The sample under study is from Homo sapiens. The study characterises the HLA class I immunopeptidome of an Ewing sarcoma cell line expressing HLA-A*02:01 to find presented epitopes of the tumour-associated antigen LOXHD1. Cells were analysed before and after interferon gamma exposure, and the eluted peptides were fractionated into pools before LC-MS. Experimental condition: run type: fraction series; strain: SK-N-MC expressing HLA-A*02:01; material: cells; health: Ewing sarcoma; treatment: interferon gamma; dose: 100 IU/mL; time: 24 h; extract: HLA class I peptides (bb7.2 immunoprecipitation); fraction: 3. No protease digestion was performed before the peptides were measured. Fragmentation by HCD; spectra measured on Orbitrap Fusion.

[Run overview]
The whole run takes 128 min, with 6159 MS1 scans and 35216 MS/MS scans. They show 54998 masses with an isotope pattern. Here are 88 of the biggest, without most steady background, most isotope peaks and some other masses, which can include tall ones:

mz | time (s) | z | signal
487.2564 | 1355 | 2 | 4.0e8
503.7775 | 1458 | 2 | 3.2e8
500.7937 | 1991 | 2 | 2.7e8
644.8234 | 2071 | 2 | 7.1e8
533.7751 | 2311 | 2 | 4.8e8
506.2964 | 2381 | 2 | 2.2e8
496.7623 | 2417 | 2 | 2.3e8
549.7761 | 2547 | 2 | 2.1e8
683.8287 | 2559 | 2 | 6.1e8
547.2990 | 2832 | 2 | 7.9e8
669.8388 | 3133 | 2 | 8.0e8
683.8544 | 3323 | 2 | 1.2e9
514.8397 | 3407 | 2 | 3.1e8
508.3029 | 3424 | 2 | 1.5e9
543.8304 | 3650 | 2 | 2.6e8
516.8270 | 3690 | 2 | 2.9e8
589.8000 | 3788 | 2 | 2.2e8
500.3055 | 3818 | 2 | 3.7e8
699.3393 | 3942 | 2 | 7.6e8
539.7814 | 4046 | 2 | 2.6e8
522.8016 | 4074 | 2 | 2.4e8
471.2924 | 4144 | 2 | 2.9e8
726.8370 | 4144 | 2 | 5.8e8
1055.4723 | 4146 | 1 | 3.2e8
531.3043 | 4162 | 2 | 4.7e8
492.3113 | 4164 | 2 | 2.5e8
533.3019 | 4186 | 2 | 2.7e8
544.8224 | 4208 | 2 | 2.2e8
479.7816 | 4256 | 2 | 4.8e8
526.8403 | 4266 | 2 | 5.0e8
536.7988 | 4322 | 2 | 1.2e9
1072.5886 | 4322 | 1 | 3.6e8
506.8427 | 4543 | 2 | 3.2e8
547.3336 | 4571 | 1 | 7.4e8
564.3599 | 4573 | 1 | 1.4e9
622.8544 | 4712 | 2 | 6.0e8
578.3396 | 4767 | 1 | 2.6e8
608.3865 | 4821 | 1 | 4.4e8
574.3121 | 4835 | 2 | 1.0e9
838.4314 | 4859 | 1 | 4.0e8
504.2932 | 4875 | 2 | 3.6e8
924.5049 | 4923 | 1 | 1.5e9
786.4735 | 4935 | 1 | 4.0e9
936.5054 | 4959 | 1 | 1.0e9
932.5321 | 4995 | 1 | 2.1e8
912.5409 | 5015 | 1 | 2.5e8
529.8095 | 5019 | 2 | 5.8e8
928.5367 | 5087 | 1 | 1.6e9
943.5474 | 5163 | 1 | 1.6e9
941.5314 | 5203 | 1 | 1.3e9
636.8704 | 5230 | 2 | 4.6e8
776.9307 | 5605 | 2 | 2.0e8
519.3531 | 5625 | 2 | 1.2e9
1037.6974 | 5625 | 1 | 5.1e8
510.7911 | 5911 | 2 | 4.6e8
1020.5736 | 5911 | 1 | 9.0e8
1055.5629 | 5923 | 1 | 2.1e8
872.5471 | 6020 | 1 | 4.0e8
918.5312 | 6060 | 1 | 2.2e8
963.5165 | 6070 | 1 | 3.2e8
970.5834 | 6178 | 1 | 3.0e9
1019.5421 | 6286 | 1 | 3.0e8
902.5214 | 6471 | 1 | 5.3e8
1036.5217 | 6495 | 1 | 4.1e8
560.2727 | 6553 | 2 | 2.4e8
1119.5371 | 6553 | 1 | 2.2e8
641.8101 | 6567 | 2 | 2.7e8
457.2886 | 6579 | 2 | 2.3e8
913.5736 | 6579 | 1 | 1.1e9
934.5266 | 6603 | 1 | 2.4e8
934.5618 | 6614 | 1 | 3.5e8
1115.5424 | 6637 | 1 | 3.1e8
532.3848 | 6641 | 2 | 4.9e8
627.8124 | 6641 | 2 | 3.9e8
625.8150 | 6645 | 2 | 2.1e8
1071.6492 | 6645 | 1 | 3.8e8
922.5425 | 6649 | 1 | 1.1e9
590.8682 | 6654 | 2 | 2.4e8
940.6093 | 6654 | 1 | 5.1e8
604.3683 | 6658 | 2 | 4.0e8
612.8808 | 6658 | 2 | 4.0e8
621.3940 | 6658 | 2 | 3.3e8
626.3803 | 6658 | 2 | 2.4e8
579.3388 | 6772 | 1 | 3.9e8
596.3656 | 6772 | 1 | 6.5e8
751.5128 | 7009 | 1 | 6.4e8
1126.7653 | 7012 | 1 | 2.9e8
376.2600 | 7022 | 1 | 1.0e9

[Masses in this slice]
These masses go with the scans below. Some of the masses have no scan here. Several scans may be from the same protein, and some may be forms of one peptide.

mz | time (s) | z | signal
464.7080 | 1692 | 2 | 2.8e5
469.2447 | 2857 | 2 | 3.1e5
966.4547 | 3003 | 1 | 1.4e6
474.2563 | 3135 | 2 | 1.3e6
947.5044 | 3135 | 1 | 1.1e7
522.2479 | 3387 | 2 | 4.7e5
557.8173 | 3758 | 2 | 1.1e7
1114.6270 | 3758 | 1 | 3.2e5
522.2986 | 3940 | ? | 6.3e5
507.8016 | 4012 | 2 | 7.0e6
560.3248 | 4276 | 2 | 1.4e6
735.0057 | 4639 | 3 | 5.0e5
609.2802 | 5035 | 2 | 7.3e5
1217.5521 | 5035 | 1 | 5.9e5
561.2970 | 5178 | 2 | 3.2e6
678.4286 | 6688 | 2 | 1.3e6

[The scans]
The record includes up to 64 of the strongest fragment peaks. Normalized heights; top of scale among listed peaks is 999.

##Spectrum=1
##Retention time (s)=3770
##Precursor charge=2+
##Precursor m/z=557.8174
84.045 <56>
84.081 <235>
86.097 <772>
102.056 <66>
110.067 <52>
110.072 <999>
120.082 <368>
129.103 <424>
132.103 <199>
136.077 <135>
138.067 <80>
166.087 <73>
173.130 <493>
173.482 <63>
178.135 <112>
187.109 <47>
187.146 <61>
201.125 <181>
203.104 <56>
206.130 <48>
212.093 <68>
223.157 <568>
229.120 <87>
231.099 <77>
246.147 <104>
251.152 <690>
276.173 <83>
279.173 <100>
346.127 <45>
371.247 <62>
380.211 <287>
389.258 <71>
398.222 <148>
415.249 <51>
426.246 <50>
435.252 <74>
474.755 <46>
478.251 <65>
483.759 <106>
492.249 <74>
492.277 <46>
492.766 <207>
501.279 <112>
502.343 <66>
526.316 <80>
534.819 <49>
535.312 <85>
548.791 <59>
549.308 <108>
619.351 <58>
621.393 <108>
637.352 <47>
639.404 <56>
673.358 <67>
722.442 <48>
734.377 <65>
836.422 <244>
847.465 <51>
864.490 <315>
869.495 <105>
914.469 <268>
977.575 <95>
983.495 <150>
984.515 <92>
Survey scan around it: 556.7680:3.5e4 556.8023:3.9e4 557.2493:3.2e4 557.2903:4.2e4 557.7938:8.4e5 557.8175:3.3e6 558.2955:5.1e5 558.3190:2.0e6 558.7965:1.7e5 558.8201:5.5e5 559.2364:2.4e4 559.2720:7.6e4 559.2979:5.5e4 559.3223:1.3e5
Interpreted peaks: imm. E-H2O at 84.05, imm. K-NH3 at 84.08, imm. L/I at 86.10, imm. E at 102.06, imm. H at 110.07, imm. F at 120.08, y1 at 132.10, int TE-CO at 203.10, a2 at 223.16, y2-NH3 at 229.12, int TE at 231.10, y2 at 246.15, b2 at 251.15, int FK at 276.17, b3-H2O at 380.21, int LFK at 389.26, b3 at 398.22, b7-H2O++ at 426.25, b7++ at 435.25, b8-NH3++ at 483.76, b8++ at 492.28, int LFKI at 502.34, b4 at 526.32, p-NH3++ at 549.31, b5-H2O at 621.39, b5 at 639.40, b6-H2O at 722.44, y7-NH3 at 847.47, y7 at 864.49, b7 at 869.50, y8 at 977.58
Putative peptide: HLFKITENI
ID confidence: 0.99
Protein: Proteasome subunit alpha type-6 (PSMA6, P60900)
Likely interfering peptide: SLSEKQYFL (2+), giving b2 at 201.13, y2 at 279.17, b6 at 673.36, b7 at 836.42, y7 at 914.47, b8 at 983.50

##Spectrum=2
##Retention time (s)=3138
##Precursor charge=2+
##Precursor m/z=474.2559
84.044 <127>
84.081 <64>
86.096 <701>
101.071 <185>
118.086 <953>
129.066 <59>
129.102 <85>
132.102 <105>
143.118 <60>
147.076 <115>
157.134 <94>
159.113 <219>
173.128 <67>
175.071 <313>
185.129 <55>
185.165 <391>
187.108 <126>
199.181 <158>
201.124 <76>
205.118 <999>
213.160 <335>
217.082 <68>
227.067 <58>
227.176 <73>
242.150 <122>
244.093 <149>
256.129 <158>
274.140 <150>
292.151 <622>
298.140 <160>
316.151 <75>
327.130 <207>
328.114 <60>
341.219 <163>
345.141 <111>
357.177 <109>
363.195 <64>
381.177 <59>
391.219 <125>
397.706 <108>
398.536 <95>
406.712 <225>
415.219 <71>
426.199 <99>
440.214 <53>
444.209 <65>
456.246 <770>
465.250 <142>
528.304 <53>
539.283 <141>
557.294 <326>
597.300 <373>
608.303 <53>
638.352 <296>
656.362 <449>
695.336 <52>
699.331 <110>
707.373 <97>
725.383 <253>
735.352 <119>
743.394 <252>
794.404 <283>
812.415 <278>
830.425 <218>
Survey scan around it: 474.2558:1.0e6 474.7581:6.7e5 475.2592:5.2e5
Interpreted peaks: imm. Q-NH3 at 84.04, imm. L/I at 86.10, imm. Q at 101.07, y1 at 118.09, int SS-CO at 147.08, int TV-CO at 173.13, int SS at 175.07, a2 at 185.17, y2-H2O at 187.11, int TV at 201.12, y2 at 205.12, b2 at 213.16, int DT at 217.08, int LQ at 242.15, int QD at 244.09, y3-H2O at 274.14, y3 at 292.15, int DTV-H2O at 298.14, int DTV at 316.15, int QDT-H2O at 327.13, b3 at 341.22, int QDT at 345.14, int LQD at 357.18, y4 at 391.22, int QDTV at 444.21, b4 at 456.25, p-H2O++ at 465.25, b5-H2O at 539.28, b5 at 557.29, b6-H2O at 638.35, b6 at 656.36, b7-H2O at 725.38, y7 at 735.35, b7 at 743.39, b8-H2O at 812.42, b8 at 830.43
Putative peptide: VLQDTVSSV
ID confidence: 0.99
Protein: Zinc finger MYM-type protein 1 (ZMYM1, Q5SVZ6)

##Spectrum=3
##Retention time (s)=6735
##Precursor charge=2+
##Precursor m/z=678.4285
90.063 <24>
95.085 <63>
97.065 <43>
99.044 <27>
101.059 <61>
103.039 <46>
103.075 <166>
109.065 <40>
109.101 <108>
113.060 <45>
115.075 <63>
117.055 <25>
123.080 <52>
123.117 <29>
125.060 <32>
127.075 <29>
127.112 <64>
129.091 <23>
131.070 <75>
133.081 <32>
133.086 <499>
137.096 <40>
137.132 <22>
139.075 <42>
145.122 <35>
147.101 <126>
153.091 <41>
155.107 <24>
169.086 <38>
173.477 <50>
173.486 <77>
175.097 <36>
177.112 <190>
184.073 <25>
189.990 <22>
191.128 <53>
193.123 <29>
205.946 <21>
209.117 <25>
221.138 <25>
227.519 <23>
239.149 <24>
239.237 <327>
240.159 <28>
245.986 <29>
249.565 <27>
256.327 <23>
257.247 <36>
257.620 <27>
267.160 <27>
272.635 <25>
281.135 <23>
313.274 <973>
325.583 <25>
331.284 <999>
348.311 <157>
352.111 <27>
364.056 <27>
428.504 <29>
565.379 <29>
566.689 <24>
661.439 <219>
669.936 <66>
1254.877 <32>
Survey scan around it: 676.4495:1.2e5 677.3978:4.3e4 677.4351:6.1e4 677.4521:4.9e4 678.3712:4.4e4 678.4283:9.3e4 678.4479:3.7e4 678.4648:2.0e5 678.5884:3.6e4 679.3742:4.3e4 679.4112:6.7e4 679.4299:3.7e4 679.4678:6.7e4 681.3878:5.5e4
Interpreted peaks: none
Putative peptide: not identified

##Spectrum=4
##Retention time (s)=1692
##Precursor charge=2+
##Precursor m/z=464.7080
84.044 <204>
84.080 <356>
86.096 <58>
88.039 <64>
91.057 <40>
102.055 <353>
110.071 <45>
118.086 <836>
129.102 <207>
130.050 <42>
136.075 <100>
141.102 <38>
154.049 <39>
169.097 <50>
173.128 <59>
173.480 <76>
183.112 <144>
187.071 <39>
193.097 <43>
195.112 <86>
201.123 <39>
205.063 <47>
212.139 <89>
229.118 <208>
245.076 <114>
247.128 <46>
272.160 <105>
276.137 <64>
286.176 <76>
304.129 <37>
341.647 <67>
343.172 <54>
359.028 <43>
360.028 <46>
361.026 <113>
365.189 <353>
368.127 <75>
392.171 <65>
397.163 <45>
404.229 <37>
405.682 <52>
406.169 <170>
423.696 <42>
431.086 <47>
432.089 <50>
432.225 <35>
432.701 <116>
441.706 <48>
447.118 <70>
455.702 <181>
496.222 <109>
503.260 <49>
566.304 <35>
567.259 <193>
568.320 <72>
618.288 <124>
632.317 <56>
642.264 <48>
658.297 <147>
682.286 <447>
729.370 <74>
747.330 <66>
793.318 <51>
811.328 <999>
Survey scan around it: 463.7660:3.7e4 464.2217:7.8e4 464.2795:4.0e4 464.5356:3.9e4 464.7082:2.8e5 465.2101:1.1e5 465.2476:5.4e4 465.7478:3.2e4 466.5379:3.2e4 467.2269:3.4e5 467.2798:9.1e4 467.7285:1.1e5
Interpreted peaks: imm. E-H2O at 84.04, imm. K-NH3 at 84.08, imm. D at 88.04, imm. E at 102.06, y1 at 118.09, imm. Y at 136.08, int AD at 187.07, int M[Oxidation]G at 205.06, b2-CH4SO at 212.14, y2-H2O at 229.12, int DE at 245.08, y2 at 247.13, b2 at 276.14, b6++ at 341.65, int M[Oxidation]GY at 368.13, b7-H2O++ at 397.16, b7++ at 406.17, b4-CH4SO at 432.23, p-H2O++ at 455.70, b4 at 496.22, b5-CH4SO at 503.26, b5 at 567.26, b6-CH4SO at 618.29, b6 at 682.29, b7-CH4SO at 747.33, b7-H2O at 793.32, b7 at 811.33
Putative peptide: KM[Oxidation]GYADEV
ID confidence: 0.90
Protein: Serpin B8 (SERPINB8, P50452)

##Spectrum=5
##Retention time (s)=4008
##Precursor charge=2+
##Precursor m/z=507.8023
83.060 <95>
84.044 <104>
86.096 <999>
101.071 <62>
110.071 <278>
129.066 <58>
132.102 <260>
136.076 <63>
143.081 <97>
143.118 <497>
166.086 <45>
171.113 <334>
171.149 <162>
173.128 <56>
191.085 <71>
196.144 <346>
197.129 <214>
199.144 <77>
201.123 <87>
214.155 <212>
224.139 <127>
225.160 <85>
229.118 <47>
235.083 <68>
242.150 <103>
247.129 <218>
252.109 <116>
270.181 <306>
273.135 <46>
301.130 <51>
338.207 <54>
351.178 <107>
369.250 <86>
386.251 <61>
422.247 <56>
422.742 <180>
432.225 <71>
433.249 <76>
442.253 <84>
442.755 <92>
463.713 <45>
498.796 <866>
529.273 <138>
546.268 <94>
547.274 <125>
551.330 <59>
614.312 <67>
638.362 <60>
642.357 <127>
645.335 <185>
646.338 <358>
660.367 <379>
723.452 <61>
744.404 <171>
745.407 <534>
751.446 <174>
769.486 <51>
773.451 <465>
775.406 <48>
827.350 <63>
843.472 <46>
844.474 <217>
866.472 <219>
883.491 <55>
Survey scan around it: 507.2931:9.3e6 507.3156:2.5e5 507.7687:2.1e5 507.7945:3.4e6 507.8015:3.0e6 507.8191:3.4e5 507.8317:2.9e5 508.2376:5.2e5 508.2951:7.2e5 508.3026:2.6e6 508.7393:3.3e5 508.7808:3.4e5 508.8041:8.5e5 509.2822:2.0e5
Interpreted peaks: imm. Q-NH3 at 84.04, imm. L/I at 86.10, a1 at 101.07, y1 at 132.10, int SI-CO at 173.13, int SI at 201.12, a2 at 214.16, b2-H2O at 224.14, y2-H2O at 229.12, b2 at 242.15, y2 at 247.13, b3-NH3 at 338.21, b8-H2O++ at 433.25, b8++ at 442.25, b8++ isotope at 442.76, p-H2O++ at 498.80, b5-NH3 at 551.33, b6-NH3 at 638.36, y6-H2O at 642.36, y6 at 660.37, b7-NH3 at 751.45, y7 at 773.45, b8-NH3 at 866.47, b8 at 883.49
Putative peptide: QLLGRSIDL
ID confidence: 0.98
Protein: Cytoplasmic FMR1-interacting protein 1 (CYFIP1, Q7L576) (or a close relative)
Likely interfering peptide: GLVVVNHYL (2+), giving b2 at 171.11, b3 at 270.18, b4 at 369.25, y3 at 432.23, y4 at 546.27, y5 at 645.34, y6 at 744.40, y7 at 843.47

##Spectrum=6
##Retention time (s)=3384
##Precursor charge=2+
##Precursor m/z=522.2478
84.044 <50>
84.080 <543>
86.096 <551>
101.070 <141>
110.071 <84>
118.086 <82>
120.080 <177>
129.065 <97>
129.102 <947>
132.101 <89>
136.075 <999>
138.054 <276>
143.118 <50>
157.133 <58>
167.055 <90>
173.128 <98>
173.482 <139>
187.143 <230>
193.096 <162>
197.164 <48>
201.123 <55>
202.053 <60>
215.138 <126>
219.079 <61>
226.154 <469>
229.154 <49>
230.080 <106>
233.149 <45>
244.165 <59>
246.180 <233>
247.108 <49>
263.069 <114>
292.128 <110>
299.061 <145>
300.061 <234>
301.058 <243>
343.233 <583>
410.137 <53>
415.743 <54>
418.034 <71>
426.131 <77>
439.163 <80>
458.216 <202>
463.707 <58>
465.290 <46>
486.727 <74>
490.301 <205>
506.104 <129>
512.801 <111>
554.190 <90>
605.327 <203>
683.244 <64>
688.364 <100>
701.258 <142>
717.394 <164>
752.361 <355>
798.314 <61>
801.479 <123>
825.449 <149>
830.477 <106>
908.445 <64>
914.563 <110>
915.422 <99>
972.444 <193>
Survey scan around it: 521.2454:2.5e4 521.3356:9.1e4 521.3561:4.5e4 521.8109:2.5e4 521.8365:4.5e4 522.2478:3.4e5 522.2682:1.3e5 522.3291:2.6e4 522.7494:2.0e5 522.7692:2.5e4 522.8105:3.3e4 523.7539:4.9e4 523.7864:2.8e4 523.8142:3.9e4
Interpreted peaks: imm. K-NH3 at 84.08, a2 at 101.07, y1 at 118.09, imm. F at 120.08, b2 at 129.07, imm. Y at 136.08, y2-NH3 at 229.15, y2 at 246.18, b3 at 292.13, y3 at 343.23, int M[Oxidation]DF at 410.14, int YM[Oxidation]D at 426.13, b4 at 439.16, y7++ at 458.22, b8++ at 463.71, y8++ at 486.73, y4 at 490.30, b5 at 554.19, y5 at 605.33, b6-H2O at 683.24, y6-CH4SO at 688.36, b6 at 701.26, y6 at 752.36, b7 at 798.31, y8-CH4SO at 908.45, y7 at 915.42, y8 at 972.44
Putative peptide: AGYM[Oxidation]DFPKV
ID confidence: 0.99
Protein: Ankyrin repeat domain-containing protein 17 (ANKRD17, O75179)

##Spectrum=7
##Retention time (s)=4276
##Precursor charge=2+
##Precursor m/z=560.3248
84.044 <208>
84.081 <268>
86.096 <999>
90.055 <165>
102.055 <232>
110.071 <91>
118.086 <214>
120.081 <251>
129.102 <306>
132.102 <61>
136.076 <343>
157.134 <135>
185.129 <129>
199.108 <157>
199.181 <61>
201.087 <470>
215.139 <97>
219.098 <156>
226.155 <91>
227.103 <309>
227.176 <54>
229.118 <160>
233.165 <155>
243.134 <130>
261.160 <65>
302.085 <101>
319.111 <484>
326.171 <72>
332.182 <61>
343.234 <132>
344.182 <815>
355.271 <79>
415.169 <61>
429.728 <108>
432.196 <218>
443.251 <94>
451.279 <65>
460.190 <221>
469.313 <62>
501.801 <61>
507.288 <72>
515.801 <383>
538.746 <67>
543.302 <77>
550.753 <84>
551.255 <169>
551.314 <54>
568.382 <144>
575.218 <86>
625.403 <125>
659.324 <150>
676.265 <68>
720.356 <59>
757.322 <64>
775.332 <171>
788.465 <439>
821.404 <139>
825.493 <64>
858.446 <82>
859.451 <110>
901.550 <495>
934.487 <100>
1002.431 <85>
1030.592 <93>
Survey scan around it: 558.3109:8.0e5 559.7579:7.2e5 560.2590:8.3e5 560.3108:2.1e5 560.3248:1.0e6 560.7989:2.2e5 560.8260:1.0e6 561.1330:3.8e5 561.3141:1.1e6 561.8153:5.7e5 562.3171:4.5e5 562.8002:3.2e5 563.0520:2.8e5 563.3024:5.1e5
Interpreted peaks: imm. E-H2O at 84.04, imm. K-NH3 at 84.08, imm. L/I at 86.10, y1 at 90.06, imm. E at 102.06, imm. Y at 136.08, y2-H2O at 201.09, y2 at 219.10, y3 at 332.18, b3 at 355.27, b8++ at 451.28, b4 at 469.31, b9-NH3++ at 507.29, b9++ at 515.80, p-H2O++ at 551.31, b5 at 568.38, b6 at 625.40, b7 at 788.47, b8 at 901.55, b9 at 1030.59
Putative peptide: KLLNVGYLEA
ID confidence: 0.99
Protein: Beta-1,4-galactosyltransferase 4 (B4GALT4, O60513)
Likely interfering peptide: ALITFDDPKV (2+), giving y1 at 118.09, b2 at 185.13, y3 at 343.23, y6 at 720.36, y7 at 821.40, y8 at 934.49

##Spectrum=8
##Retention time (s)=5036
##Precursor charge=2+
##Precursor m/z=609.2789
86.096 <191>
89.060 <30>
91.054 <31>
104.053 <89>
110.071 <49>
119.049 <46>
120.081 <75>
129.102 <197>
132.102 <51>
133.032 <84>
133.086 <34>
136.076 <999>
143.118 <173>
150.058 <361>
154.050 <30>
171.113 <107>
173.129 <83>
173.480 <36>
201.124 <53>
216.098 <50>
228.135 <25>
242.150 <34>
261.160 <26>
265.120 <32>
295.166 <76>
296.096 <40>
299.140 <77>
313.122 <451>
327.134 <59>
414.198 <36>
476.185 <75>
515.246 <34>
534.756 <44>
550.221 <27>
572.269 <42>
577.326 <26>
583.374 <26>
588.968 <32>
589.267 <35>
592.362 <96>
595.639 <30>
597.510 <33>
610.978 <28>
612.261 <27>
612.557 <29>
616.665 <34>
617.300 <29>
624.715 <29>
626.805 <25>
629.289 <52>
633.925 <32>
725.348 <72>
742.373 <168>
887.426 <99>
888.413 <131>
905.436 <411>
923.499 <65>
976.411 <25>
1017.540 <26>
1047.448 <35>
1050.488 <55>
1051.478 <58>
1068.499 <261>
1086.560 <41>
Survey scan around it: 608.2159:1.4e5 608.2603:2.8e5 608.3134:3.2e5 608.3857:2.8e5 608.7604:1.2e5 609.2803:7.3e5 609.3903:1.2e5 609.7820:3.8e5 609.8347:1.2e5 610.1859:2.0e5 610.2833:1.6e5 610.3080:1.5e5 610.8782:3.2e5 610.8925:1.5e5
Interpreted peaks: imm. L/I at 86.10, imm. M at 104.05, imm. Y at 136.08, a2 at 143.12, y1 at 150.06, b2 at 171.11, int TN at 216.10, int NL at 228.14, b3 at 242.15, int YY-CO at 299.14, y2 at 313.12, int YY at 327.13, b5 at 414.20, y3 at 476.19, b6 at 515.25, y4 at 589.27, b7-NH3 at 612.26, b7 at 629.29, b8-NH3 at 725.35, b8 at 742.37, b9-H2O at 887.43, b9-NH3 at 888.41, b9 at 905.44, y8 at 976.41, y9 at 1047.45, b10-H2O at 1050.49, b10-NH3 at 1051.48, b10 at 1068.50
Putative peptide: GLAGDTNLYYM
ID confidence: 0.99
Protein: THO complex subunit 5 (THOC5, Q13769)

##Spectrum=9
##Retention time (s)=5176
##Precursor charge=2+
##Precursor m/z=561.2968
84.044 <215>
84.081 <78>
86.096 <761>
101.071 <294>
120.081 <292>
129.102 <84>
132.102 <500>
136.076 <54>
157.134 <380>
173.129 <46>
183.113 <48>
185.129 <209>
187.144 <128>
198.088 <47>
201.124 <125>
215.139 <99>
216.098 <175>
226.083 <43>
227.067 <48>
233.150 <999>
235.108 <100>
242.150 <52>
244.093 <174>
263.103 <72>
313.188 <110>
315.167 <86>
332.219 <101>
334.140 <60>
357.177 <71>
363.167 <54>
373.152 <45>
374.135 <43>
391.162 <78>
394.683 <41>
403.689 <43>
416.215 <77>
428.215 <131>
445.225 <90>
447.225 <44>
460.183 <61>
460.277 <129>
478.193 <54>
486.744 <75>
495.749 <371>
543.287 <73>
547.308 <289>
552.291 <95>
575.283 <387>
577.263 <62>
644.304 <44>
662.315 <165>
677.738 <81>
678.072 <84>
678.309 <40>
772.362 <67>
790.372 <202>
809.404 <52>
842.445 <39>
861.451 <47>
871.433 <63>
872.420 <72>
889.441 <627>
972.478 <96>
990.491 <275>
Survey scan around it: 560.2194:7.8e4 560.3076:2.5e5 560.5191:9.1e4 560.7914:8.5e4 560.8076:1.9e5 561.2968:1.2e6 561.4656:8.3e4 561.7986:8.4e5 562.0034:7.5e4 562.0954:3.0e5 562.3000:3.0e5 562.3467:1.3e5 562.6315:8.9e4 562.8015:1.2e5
Interpreted peaks: imm. Q-NH3 at 84.04, imm. L/I at 86.10, imm. Q at 101.07, imm. F at 120.08, y1 at 132.10, a2 at 157.13, int VT-CO at 173.13, int VT-H2O at 183.11, b2 at 185.13, int SQ-H2O at 198.09, int VT at 201.12, y2-H2O at 215.14, int SQ at 216.10, y2 at 233.15, int FS at 235.11, int LQ at 242.15, int QD at 244.09, int DF at 263.10, b3 at 313.19, int SQV at 315.17, y3 at 332.22, int LQD at 357.18, int FSQ at 363.17, int QDF at 391.16, int SQVT at 416.22, b4 at 428.22, y4 at 460.28, int QDFS at 478.19, y5 at 547.31, p-H2O++ at 552.29, b5 at 575.28, b6-H2O at 644.30, b6 at 662.32, b7-H2O at 772.36, b7 at 790.37, y7 at 809.40, a8 at 861.45, b8-H2O at 871.43, b8-NH3 at 872.42, b8 at 889.44, b9-H2O at 972.48, b9 at 990.49
Putative peptide: ALQDFSQVTL
ID confidence: 0.99
Protein: Cytoplasmic FMR1-interacting protein 1 (CYFIP1, Q7L576)

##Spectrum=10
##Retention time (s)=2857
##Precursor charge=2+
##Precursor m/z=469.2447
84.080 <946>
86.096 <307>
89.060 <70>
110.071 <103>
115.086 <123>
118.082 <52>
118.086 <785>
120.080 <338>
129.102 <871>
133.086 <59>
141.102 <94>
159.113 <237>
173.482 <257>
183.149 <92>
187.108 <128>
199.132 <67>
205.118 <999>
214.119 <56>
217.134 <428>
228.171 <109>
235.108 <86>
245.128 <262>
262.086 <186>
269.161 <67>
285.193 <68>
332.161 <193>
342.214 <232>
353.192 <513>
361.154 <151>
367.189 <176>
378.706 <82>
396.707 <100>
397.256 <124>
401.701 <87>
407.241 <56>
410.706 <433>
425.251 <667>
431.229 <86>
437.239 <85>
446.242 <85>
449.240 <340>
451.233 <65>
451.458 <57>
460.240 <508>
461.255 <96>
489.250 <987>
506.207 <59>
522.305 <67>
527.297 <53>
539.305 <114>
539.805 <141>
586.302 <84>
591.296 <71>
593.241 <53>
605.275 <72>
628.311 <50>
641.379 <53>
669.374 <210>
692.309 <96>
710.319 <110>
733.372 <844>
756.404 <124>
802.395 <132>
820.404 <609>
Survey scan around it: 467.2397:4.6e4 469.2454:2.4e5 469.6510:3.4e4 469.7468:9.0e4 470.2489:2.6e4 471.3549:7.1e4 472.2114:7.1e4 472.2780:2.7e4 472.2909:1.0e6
Interpreted peaks: imm. K-NH3 at 84.08, y1 at 118.09, imm. F at 120.08, y2-H2O at 187.11, y2 at 205.12, int VGG at 214.12, b2 at 228.17, int FS at 235.11, b5++ at 245.13, int GGM[Oxidation] at 262.09, b3 at 285.19, int PFS at 332.16, b4 at 342.21, int VGGM[Oxidation] at 361.15, b7++ at 367.19, b8-H2O++ at 401.70, b8++ at 410.71, b5-CH4SO at 425.25, y4-H2O at 431.23, y4 at 449.24, p-H2O++ at 460.24, a5 at 461.26, b5 at 489.25, b6-CH4SO at 522.31, b6 at 586.30, b7-CH4SO at 669.37, y7-H2O at 692.31, y7 at 710.32, b7 at 733.37, b8-CH4SO at 756.40, b8-H2O at 802.40, b8 at 820.40
Putative peptide: KVGGM[Oxidation]PFSV
ID confidence: 0.99
Protein: Ankyrin repeat domain-containing protein 17 (ANKRD17, O75179)

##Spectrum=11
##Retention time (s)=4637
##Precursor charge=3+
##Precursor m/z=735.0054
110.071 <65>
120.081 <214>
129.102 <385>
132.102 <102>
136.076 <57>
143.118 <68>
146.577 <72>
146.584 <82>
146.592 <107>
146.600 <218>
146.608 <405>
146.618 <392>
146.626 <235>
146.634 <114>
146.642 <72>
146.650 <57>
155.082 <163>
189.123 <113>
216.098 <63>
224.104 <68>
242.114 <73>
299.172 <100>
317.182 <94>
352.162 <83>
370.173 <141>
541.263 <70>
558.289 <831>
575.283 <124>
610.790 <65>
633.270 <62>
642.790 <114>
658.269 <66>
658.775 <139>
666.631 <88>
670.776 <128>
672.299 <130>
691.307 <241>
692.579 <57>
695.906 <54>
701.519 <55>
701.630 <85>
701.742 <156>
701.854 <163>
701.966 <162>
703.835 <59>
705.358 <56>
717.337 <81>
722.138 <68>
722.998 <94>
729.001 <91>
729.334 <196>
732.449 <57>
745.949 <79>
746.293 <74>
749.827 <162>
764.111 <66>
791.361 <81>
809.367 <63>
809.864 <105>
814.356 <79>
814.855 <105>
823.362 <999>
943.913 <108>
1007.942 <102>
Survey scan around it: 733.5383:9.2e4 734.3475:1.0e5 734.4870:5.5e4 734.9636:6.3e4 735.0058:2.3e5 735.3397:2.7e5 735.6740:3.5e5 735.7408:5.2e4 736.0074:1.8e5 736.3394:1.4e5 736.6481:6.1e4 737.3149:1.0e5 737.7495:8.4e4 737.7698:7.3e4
Interpreted peaks: none
Putative peptide: none found

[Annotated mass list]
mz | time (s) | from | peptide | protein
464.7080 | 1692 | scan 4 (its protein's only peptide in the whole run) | KM[Oxidation]GYADEV | SERPINB8 (rests on one peptide)
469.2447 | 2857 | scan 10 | KVGGM[Oxidation]PFSV | ANKRD17
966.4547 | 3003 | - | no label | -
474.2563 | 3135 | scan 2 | VLQDTVSSV | ZMYM1
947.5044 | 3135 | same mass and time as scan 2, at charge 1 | VLQDTVSSV | ZMYM1
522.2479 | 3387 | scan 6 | AGYM[Oxidation]DFPKV | ANKRD17
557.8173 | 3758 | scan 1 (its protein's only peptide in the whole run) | HLFKITENI | PSMA6 (rests on one peptide)
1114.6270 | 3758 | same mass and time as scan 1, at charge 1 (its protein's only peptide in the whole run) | HLFKITENI | PSMA6 (rests on one peptide)
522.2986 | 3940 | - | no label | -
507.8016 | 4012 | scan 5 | QLLGRSIDL | CYFIP1 (or a close relative)
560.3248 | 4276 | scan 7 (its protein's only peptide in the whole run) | KLLNVGYLEA | B4GALT4 (rests on one peptide)
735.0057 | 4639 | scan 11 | no label | -
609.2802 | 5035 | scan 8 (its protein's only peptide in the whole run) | GLAGDTNLYYM | THOC5 (rests on one peptide)
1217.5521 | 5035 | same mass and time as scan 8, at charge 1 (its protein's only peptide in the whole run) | GLAGDTNLYYM | THOC5 (rests on one peptide)
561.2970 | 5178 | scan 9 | ALQDFSQVTL | CYFIP1
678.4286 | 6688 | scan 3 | no label | -

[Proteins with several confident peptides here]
- Scans 5 and 9: 2 peptides of Cytoplasmic FMR1-interacting protein 1 (CYFIP1, Q7L576). These scans cover residues 483-492 and 756-764 of its 1253 residues. 1 of the peptides could also come from a close relative.
- Scans 6 and 10: 2 peptides of Ankyrin repeat domain-containing protein 17 (ANKRD17, O75179). These scans cover residues 2520-2535 of its 2603 residues.